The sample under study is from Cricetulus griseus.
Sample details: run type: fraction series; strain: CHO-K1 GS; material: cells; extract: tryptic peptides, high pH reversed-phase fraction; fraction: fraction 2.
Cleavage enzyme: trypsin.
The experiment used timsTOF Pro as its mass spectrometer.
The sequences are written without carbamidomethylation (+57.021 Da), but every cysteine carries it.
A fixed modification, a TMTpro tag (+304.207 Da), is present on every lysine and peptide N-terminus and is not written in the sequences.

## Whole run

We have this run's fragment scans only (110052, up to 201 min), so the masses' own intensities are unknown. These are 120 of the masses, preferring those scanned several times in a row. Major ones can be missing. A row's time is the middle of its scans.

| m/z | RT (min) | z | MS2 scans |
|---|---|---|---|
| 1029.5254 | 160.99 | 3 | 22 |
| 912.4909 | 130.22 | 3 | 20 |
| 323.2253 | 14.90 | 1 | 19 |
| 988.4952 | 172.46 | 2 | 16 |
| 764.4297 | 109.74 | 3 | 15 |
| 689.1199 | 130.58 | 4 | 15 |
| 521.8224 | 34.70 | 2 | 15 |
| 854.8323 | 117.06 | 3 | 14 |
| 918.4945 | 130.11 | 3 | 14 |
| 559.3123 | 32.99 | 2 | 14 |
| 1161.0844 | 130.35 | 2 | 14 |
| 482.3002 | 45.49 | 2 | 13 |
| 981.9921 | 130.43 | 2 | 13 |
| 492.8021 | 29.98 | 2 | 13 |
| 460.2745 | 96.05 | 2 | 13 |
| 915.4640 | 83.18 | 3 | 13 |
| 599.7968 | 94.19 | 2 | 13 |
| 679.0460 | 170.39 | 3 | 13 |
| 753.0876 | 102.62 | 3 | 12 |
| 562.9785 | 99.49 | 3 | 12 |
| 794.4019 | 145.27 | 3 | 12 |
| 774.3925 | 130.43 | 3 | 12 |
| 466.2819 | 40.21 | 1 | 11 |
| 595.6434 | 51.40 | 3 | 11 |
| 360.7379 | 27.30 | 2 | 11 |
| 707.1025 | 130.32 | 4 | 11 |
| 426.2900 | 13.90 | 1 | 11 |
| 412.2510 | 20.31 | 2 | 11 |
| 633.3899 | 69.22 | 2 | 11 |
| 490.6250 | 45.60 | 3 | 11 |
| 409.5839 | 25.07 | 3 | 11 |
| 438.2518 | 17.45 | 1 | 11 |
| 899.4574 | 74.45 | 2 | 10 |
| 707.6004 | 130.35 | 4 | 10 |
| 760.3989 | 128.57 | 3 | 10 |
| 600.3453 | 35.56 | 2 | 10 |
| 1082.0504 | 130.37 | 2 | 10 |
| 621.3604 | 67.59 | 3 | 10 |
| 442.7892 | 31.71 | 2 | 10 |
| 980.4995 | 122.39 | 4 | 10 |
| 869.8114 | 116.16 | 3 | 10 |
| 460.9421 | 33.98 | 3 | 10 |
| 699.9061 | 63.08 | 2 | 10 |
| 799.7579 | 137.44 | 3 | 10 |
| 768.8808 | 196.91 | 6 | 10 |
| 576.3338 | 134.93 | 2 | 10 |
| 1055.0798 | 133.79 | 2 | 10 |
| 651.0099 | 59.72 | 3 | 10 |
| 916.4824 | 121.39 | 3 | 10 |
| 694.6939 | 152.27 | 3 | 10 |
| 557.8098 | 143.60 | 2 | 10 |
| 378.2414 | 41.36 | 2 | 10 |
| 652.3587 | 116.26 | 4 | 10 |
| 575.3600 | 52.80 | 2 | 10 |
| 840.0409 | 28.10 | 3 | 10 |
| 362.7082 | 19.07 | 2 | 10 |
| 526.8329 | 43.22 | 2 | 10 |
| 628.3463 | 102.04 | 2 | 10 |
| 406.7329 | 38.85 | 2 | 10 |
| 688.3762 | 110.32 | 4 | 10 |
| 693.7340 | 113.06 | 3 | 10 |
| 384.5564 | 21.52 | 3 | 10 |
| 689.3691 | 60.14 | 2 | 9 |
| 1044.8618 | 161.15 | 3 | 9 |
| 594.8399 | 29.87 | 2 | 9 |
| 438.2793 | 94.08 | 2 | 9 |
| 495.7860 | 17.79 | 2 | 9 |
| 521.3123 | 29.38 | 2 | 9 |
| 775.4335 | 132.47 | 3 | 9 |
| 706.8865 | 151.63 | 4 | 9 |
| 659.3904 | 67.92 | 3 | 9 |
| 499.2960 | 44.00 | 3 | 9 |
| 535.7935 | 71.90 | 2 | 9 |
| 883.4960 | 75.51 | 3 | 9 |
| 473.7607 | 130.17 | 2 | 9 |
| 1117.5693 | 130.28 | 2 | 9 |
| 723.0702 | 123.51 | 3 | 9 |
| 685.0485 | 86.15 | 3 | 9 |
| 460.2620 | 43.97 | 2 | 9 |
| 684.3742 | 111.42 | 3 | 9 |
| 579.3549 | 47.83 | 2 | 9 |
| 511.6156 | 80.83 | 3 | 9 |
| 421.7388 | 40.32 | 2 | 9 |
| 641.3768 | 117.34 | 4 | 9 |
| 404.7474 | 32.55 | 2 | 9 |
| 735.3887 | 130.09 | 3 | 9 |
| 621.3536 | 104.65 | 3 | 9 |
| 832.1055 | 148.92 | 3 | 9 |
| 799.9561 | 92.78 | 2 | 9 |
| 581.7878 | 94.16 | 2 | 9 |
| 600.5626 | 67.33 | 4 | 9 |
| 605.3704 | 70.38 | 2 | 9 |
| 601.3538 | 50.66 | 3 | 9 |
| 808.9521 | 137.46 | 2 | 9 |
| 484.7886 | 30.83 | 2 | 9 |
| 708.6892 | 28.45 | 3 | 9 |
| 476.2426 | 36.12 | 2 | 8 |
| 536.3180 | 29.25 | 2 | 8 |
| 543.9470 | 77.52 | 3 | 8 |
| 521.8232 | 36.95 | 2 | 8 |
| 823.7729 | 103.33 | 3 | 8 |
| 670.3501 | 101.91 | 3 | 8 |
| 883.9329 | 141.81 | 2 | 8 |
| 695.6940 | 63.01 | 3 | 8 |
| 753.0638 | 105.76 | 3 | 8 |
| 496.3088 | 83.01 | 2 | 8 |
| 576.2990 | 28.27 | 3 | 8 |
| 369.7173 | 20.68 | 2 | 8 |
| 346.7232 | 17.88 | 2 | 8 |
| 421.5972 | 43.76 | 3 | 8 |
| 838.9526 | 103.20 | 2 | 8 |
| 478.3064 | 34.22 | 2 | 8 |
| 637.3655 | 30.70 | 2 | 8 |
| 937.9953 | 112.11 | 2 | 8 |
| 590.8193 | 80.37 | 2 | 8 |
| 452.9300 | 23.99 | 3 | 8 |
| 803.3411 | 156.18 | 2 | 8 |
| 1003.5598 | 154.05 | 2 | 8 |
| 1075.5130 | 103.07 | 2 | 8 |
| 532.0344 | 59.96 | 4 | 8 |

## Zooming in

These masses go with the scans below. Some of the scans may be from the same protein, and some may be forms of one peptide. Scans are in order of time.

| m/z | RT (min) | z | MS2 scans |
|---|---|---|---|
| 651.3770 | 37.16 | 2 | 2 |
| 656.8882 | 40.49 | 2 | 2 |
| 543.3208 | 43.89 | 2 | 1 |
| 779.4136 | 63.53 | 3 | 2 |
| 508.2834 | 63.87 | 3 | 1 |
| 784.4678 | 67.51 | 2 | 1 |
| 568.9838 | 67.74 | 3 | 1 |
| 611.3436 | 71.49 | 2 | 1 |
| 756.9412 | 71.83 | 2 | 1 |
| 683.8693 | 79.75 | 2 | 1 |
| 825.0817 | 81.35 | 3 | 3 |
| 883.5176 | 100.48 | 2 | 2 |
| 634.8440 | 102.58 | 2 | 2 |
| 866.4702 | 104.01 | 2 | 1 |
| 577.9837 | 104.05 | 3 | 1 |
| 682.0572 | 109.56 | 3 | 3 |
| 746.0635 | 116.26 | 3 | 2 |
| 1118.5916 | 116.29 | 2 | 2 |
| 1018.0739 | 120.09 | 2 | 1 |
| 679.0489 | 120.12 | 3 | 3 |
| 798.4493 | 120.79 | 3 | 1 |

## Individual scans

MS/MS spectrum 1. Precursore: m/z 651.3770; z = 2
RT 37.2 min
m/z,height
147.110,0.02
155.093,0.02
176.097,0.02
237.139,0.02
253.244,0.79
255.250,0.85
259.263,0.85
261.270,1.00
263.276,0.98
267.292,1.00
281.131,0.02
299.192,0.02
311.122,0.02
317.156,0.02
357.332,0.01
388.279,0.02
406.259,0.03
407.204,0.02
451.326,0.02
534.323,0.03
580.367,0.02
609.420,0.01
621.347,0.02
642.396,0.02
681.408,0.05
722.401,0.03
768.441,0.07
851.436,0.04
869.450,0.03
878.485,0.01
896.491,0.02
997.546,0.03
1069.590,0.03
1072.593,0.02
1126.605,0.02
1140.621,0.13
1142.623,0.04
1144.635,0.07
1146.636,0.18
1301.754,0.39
Peak identities:
451.326	y1
580.367	y2
681.408	y3
768.441	y4
534.323	b3
621.347	b4
722.401	b5
851.436	b6
1301.754	precursor
First choice: AASSTEK
Match probability: 0.90

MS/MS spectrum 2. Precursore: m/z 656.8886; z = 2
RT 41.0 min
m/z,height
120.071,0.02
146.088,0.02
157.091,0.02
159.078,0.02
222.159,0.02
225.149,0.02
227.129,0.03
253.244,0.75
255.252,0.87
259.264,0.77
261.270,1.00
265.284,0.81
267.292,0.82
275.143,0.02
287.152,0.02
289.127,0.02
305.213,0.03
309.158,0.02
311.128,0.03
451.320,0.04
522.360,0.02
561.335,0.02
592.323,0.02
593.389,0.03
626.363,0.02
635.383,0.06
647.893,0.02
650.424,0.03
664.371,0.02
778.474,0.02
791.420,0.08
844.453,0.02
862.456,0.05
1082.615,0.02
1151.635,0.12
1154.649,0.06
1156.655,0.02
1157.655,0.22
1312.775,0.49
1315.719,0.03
Peak identities:
451.320	y1
522.360	y2
650.424	y3
778.474	y5
592.323	b3
791.420	b5
862.456	b6
844.453	b6-H2O
647.893	precursor-H2O++
1312.775	precursor
305.213	tag ion
First choice: TEGAQAK
Match probability: 0.90

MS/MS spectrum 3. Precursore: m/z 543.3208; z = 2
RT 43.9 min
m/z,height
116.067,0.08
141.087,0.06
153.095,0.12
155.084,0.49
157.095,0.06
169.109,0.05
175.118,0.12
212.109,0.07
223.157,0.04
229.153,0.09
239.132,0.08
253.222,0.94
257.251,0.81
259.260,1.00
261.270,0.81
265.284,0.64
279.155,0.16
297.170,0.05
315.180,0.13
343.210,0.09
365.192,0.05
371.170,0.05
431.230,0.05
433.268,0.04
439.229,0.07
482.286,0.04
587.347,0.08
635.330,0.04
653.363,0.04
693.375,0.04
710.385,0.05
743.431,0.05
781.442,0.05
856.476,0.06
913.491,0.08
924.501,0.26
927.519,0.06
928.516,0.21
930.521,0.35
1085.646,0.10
Peak identities:
175.118	y1
343.210	y3
653.363	y7
710.385	y8
433.268	b2
587.347	b4
743.431	b6
693.375	y8-NH3
First choice: AGPGVGAPR
Match probability: 0.90

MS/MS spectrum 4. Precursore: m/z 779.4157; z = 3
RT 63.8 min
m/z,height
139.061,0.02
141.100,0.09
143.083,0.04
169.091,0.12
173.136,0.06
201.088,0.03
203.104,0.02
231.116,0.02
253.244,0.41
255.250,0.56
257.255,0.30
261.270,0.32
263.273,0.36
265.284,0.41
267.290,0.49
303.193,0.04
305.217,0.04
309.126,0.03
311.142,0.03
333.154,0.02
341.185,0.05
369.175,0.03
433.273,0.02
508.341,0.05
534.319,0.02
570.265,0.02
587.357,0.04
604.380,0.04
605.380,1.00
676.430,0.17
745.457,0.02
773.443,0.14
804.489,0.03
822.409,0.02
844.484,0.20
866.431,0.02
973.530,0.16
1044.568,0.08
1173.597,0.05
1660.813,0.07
Peak identities:
508.341	y2
676.430	y4
804.489	y5
866.431	y15++
433.273	b1
534.319	b2
773.443	b5
844.484	b6
973.530	b7
1044.568	b8
1173.597	b9
1660.813	b14
587.357	b3-H2O
745.457	a5
First choice: QTAPAAEAEGSTNQAPGK
Match probability: 0.99

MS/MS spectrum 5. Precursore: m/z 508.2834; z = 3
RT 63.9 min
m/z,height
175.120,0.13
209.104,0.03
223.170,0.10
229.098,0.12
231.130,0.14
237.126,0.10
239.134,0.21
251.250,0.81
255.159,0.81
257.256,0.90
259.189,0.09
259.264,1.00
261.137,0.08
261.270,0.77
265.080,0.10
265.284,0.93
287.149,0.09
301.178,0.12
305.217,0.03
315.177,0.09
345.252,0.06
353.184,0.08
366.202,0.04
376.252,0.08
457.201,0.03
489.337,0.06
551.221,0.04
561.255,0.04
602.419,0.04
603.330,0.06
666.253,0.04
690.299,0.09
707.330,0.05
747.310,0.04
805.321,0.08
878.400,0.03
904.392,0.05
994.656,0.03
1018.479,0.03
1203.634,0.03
Peak identities:
175.120	y1
707.330	y5
376.252	b1
489.337	b2
602.419	b3
561.255	y4-NH3
690.299	y5-NH3
805.321	y6-NH3
904.392	y7-NH3
305.217	tag ion
First choice: ALIVDESCRR
Match probability: 0.90

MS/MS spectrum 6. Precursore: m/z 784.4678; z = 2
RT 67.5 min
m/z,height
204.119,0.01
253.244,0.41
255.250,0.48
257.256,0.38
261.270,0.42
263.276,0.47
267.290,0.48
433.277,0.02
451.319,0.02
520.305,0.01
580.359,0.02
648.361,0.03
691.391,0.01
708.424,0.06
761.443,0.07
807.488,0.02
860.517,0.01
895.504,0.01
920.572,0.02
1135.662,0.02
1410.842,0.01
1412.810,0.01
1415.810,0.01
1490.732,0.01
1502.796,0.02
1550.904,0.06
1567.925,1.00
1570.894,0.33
Peak identities:
451.319	y1
580.359	y2
708.424	y3
807.488	y4
920.572	y5
1135.662	y7
433.277	b1
520.305	b2
648.361	b3
761.443	b4
860.517	b5
691.391	y3-NH3
1567.925	precursor
First choice: QSQLVQEK
Match probability: 0.90

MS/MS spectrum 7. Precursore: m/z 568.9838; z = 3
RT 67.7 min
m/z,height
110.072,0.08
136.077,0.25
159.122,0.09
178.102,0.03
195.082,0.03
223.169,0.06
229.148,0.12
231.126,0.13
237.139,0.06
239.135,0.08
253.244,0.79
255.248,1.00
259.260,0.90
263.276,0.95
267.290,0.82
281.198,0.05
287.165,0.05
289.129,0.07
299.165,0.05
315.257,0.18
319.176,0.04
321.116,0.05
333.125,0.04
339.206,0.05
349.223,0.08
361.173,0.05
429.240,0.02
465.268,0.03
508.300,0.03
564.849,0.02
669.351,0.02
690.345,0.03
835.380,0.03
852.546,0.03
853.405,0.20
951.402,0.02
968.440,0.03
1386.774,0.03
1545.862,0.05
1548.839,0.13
Peak identities:
319.176	y3
289.129	y5++
690.345	y6
853.405	y7
968.440	y8
852.546	b2
508.300	b3++
564.849	b4++
1386.774	b6
835.380	y7-H2O
951.402	y8-NH3
136.077	imm(Y)
First choice: KDYLEESGR
Match probability: 0.90

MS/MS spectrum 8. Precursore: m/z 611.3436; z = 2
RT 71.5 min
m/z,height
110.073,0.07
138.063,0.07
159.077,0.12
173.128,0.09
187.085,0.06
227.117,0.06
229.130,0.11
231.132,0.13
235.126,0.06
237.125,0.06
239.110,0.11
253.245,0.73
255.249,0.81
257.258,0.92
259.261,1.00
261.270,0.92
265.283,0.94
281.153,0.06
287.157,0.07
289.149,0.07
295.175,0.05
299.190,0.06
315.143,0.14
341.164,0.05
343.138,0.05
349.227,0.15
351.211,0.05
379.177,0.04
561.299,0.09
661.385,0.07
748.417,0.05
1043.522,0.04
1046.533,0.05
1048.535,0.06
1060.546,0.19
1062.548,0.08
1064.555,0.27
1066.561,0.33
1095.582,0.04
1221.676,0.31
Peak identities:
561.299	y5
281.153	y5++
661.385	b3
748.417	b4
1221.676	precursor
First choice: NLESLGER
Match probability: 0.90

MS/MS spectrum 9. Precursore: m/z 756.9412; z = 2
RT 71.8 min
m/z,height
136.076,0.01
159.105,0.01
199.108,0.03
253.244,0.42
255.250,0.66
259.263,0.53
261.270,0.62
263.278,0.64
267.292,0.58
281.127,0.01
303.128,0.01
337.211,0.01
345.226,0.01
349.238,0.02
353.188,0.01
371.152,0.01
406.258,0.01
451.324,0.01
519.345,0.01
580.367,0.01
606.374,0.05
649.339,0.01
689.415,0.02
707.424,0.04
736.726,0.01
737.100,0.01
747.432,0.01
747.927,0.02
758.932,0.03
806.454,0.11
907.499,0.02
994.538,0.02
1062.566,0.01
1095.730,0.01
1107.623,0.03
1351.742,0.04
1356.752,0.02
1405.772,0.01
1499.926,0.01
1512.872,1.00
Peak identities:
451.324	y1
580.367	y2
806.454	y4
907.499	y5
994.538	y6
1107.623	y7
406.258	b1
519.345	b2
606.374	b3
707.424	b4
1062.566	b7
689.415	b4-H2O
747.927	precursor-H2O++
1512.872	precursor
First choice: TLSTPEEK
Match probability: 0.85
Alternative assignments: anything else (prob. 0.15)

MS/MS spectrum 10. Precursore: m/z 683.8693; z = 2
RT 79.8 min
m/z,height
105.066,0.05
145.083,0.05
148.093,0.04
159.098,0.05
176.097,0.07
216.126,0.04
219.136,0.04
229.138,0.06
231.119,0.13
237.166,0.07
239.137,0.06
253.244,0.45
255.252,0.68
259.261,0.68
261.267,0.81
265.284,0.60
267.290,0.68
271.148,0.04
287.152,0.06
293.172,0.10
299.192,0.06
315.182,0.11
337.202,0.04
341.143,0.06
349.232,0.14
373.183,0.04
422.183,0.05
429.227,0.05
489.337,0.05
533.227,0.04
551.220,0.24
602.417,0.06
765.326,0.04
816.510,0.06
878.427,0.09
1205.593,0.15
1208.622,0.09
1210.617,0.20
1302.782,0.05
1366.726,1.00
Relative to scan 5, this peptide measures about 156.10 Da lighter. The peaks in common include scan 5's b2 and b3. Shifted by that mass: that scan's y5 to 551.220 (y4 here).
Peak identities:
422.183	y3
551.220	y4
765.326	y6
489.337	b2
602.417	b3
816.510	b5
1366.726	precursor
First choice: ALIVDESCR
Match probability: 0.90

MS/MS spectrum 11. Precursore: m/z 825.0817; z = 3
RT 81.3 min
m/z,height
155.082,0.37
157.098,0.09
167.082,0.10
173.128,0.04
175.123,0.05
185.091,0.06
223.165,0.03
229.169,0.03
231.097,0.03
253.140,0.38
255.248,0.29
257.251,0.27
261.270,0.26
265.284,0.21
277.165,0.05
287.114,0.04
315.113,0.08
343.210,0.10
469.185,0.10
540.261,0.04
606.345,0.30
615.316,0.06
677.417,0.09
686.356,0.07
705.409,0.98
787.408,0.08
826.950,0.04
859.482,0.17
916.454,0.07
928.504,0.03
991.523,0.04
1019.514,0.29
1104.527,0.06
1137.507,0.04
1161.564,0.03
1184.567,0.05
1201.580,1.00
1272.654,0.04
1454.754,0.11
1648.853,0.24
Peak identities:
615.316	y6
686.356	y7
787.408	y8
916.454	y9
1104.527	y11
1201.580	y12
606.345	b3
705.409	b4
859.482	b6
1019.514	b7
1272.654	b10
1184.567	y12-NH3
677.417	a4
991.523	a7
155.082	internal-PG
157.098	internal-GV
167.082	internal-PS-H2O
185.091	internal-PS
231.097	internal-TE
315.113	internal-PGC
469.185	internal-PGCPG
First choice: ATEVPGCPGVPSTETAGQTGPR
Match probability: 0.90

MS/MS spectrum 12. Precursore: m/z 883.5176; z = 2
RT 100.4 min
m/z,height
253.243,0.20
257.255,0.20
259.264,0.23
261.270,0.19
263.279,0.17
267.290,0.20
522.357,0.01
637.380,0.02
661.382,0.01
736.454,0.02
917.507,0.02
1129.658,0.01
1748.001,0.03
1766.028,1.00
Peak identities:
522.357	y2
637.380	y3
736.454	y4
661.382	b3
917.507	b5
1129.658	b7
1766.028	precursor
First choice: DLQQQLVDAK
Match probability: 0.90

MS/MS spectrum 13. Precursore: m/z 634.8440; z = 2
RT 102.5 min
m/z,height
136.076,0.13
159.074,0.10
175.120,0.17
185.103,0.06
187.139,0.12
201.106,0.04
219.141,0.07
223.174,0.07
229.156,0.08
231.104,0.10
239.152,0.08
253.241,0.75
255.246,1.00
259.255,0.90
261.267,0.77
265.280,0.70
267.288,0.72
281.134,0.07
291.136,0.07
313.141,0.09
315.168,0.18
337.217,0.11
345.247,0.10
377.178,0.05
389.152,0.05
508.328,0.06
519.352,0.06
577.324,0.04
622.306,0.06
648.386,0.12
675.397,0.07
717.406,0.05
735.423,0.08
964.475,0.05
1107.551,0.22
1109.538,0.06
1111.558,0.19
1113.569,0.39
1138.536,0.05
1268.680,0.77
Peak identities:
175.120	y1
519.352	b2
648.386	b3
735.423	b4
717.406	b4-H2O
1268.680	precursor
First choice: TLESLMDR
Match probability: 0.90

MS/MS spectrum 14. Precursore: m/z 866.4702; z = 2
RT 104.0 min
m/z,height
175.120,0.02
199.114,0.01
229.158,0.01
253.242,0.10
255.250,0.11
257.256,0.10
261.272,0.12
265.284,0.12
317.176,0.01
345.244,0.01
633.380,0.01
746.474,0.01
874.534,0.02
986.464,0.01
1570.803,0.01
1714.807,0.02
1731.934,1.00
Peak identities:
175.120	y1
986.464	y8
633.380	b3
746.474	b4
874.534	b5
1731.934	precursor
First choice: QSLIQPEAAEWR
Match probability: 0.90

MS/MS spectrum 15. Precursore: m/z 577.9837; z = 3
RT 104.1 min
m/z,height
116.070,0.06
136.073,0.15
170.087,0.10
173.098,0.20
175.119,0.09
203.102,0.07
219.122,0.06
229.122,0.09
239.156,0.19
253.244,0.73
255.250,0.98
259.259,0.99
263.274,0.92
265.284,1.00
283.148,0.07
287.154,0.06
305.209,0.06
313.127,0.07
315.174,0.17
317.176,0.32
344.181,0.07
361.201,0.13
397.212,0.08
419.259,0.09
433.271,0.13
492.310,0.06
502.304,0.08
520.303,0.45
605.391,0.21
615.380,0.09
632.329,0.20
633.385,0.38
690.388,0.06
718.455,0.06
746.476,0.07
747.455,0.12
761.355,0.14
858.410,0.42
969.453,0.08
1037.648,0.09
The same neutral mass as scan 14, at another charge and at about the same time. Shared peaks include scan 14's b3, b4 and y1.
Peak identities:
175.119	y1
361.201	y2
761.355	y6
858.410	y7
433.271	b1
520.303	b2
633.385	b3
746.476	b4
969.453	y8-NH3
615.380	b3-H2O
492.310	a2
605.391	a3
First choice: QSLIQPEAAEWR
Match probability: 0.99

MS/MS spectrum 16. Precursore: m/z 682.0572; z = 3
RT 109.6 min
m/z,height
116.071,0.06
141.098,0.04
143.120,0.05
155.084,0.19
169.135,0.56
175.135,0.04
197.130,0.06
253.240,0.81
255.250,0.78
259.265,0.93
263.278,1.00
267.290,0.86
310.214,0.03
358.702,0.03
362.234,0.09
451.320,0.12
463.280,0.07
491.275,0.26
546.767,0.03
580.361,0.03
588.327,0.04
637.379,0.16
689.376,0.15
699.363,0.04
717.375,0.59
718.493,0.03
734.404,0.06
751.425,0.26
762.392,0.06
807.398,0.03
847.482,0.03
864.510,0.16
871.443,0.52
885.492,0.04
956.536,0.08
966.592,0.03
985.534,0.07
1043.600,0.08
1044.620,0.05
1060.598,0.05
Peak identities:
451.320	y1
580.361	y2
637.379	y3
751.425	y4
864.510	y5
362.234	b1
491.275	b2
588.327	b3
717.375	b4
871.443	b6
734.404	y4-NH3
847.482	y5-NH3
1043.600	y7-NH3
699.363	b4-H2O
463.280	a2
689.376	a4
310.214	internal-IPV
First choice: GEPEPGIPVINGEK
Match probability: 0.99

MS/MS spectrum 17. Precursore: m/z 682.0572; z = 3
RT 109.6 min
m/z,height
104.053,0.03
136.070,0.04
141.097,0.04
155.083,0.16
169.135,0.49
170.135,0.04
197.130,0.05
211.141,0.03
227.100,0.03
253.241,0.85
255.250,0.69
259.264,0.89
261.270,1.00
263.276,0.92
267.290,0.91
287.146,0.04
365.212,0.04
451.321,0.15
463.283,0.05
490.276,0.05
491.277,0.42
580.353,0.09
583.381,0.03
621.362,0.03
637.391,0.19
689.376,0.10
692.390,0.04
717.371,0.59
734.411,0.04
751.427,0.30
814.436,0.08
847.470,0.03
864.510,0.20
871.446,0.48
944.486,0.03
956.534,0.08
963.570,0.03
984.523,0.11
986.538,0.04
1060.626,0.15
Same precursor as scan 16 and at about the same time. Recurring here: that scan's b2, b4, b6, y1, y2, y3, y4 and y5.
Peak identities:
451.321	y1
580.353	y2
637.391	y3
751.427	y4
864.510	y5
963.570	y6
1060.626	y7
491.277	b2
717.371	b4
814.436	b5
871.446	b6
984.523	b7
734.411	y4-NH3
847.470	y5-NH3
463.283	a2
689.376	a4
956.534	a7
First choice: GEPEPGIPVINGEK
Match probability: 0.99

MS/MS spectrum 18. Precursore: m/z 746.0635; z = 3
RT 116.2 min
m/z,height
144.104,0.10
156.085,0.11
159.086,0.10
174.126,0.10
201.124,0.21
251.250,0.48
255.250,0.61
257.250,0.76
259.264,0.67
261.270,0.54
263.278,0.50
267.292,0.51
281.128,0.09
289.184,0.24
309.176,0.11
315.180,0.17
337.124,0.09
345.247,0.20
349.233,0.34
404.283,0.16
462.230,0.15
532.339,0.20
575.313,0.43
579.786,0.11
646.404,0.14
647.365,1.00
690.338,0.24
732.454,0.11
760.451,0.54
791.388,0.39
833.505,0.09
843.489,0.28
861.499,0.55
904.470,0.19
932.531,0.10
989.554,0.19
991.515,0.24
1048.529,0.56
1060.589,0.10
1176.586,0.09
Peak identities:
462.230	y4
575.313	y5
690.338	y6
791.388	y7
904.470	y8
991.515	y9
1048.529	y10
1176.586	y11
404.283	b1
532.339	b2
647.365	b3
760.451	b4
861.499	b5
932.531	b6
989.554	b7
1060.589	b8
579.786	y11-H2O++
843.489	b5-H2O
732.454	a4
833.505	a5
201.124	internal-SL
First choice: VQDLTAGAQGSLTDIGTER
Match probability: 0.99

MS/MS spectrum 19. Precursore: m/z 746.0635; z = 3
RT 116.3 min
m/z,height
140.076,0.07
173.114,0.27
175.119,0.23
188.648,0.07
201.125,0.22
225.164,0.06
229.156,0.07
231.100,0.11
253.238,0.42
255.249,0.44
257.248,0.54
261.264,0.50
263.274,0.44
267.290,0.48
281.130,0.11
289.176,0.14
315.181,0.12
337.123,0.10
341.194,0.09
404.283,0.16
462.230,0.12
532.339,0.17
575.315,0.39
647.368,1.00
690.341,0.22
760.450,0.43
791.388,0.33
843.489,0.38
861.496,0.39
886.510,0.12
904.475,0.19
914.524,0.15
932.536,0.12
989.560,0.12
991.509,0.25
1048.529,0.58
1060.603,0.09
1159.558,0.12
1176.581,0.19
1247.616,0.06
The same precursor as scan 18 and at about the same time. Recurring here: that scan's y4, y5, y6, y7, y8, y9, y10 and y11.
Peak identities:
175.119	y1
462.230	y4
575.315	y5
690.341	y6
791.388	y7
904.475	y8
991.509	y9
1048.529	y10
1176.581	y11
1247.616	y12
404.283	b1
532.339	b2
647.368	b3
760.450	b4
861.496	b5
932.536	b6
989.560	b7
1060.603	b8
1159.558	y11-NH3
843.489	b5-H2O
914.524	b6-H2O
201.125	internal-SL
First choice: VQDLTAGAQGSLTDIGTER
Match probability: 0.99

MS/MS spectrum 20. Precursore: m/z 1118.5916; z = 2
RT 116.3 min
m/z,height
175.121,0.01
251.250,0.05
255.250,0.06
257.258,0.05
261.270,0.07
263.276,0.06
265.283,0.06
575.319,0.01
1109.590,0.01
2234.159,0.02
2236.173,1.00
Peak identities:
175.121	y1
575.319	y5
1109.590	precursor-H2O++
2236.173	precursor
First choice: VQDLTAGAQGSLTDIGTER
Match probability: 0.60
Alternative assignments: anything else (prob. 0.40)

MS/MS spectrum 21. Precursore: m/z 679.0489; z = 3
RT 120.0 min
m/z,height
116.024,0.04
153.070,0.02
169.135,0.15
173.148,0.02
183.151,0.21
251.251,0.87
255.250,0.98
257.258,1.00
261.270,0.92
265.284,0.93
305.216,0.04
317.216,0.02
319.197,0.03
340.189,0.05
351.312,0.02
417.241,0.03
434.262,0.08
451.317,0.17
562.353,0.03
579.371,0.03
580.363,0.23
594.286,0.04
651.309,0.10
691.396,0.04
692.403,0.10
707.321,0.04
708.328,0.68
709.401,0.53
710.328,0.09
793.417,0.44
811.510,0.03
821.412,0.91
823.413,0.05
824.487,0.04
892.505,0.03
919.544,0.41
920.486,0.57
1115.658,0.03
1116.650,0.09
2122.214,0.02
Peak identities:
451.317	y1
580.363	y2
709.401	y3
919.544	y5
1115.658	y7
434.262	b1
594.286	b2
651.309	b3
708.328	b4
821.412	b5
920.486	b6
562.353	y2-H2O
691.396	y3-H2O
793.417	a5
305.216	tag ion
First choice: ECGGIVPVPLEEK
Match probability: 0.99

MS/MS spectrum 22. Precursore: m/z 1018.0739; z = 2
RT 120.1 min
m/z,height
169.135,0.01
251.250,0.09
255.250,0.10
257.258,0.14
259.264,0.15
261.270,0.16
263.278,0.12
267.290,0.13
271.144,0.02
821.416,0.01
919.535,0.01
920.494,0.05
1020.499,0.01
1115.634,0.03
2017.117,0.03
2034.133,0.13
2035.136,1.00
The same neutral mass as scan 21, in a different charge state and at about the same time. Shared peaks include scan 21's b5, b6 and y5.
Peak identities:
919.535	y5
821.416	b5
920.494	b6
2035.136	precursor
First choice: ECGGIVPVPLEEK
Match probability: 0.90

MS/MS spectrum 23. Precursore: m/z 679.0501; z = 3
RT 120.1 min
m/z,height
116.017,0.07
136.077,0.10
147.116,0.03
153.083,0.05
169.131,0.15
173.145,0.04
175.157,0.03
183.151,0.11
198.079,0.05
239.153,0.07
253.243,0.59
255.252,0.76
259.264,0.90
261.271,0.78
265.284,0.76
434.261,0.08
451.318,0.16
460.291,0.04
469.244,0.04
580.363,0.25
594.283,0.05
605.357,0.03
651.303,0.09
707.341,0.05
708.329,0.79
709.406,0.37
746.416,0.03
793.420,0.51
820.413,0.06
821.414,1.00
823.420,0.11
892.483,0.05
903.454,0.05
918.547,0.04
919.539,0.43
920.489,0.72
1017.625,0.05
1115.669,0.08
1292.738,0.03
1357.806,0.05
The same precursor as scan 21 and at about the same time. The peaks in common include scan 21's b4, b5, b6, y1, y2, y3, y5 and y7.
Peak identities:
451.318	y1
580.363	y2
709.406	y3
919.539	y5
1115.669	y7
434.261	b1
594.283	b2
651.303	b3
708.329	b4
821.414	b5
920.489	b6
793.420	a5
892.483	a6
First choice: ECGGIVPVPLEEK
Match probability: 0.99

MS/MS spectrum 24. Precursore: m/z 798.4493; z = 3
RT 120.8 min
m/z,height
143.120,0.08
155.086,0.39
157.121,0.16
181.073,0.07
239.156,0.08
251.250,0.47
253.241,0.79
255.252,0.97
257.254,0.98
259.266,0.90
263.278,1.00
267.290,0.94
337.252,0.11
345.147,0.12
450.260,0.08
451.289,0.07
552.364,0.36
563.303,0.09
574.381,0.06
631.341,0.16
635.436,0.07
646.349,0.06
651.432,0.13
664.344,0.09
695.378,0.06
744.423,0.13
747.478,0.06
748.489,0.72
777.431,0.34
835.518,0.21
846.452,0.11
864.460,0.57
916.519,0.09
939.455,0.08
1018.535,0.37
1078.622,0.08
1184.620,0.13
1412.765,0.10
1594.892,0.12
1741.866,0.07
Peak identities:
552.364	y2
651.432	y3
748.489	y4
835.518	y5
1078.622	y7
563.303	b2
664.344	b3
777.431	b4
864.460	b5
1018.535	b7
846.452	b5-H2O
1412.765	b11-H2O
First choice: EETLSPGIALDQSPVTK
Match probability: 0.99

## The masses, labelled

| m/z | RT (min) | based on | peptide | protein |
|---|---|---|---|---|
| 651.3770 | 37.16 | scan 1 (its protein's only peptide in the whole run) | AASSTEK | Bace1 (rests on one peptide) |
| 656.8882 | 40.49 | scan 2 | TEGAQAK | Txlna |
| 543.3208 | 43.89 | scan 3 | AGPGVGAPR | Ppp1r18 |
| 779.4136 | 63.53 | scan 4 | QTAPAAEAEGSTNQAPGK | Txlna |
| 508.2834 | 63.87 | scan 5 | ALIVDESCRR | Ppp1r18 |
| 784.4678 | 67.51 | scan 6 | QSQLVQEK | Txlna |
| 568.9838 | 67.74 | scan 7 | KDYLEESGR | Ppp1r18 |
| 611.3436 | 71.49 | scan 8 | NLESLGER | Small ribosomal subunit protein bS6m (A0A8C2LKA2) |
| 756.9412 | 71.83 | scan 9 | TLSTPEEK | Txlna |
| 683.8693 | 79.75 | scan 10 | ALIVDESCR | Ppp1r18 |
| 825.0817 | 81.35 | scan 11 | ATEVPGCPGVPSTETAGQTGPR | Txlna |
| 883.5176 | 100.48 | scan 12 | DLQQQLVDAK | Txlna |
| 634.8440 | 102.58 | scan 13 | TLESLMDR | Small ribosomal subunit protein bS6m (A0A8C2LKA2) |
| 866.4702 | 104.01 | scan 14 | QSLIQPEAAEWR | Ppp1r18 |
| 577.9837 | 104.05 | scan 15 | QSLIQPEAAEWR | Ppp1r18 |
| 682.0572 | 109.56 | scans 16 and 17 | GEPEPGIPVINGEK | Txlna |
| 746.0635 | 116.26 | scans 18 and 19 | VQDLTAGAQGSLTDIGTER | Txlna |
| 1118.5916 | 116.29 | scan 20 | VQDLTAGAQGSLTDIGTER (uncertain) | Txlna, if the peptide is right |
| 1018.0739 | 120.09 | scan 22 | ECGGIVPVPLEEK | Small ribosomal subunit protein bS6m (A0A8C2LKA2) |
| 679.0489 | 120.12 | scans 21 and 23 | ECGGIVPVPLEEK | Small ribosomal subunit protein bS6m (A0A8C2LKA2) |
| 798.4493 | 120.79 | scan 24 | EETLSPGIALDQSPVTK | Ppp1r18 |

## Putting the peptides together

- Scans 2, 4, 6, 9, 11, 12, 16, 17, 18 and 19: 8 peptides of Alpha-taxilin (Txlna, G3H949). These scans cover residues 36-60, 120-133, 181-188, 217-224, 331-340, 485-503 and 529-550 of its 557 residues. Scan 20 may belong here too.
- Scans 3, 5, 7, 10, 14, 15 and 24: 6 peptides of Phostensin (Ppp1r18, G3HQQ2). These scans cover residues 251-262, 270-278, 280-296, 455-463 and 602-611 of its 611 residues.
- Scans 8, 13, 21, 22 and 23: 3 peptides of Small ribosomal subunit protein bS6m (A0A8C2LKA2). These scans cover residues 25-32, 38-45 and 104-116 of its 125 residues.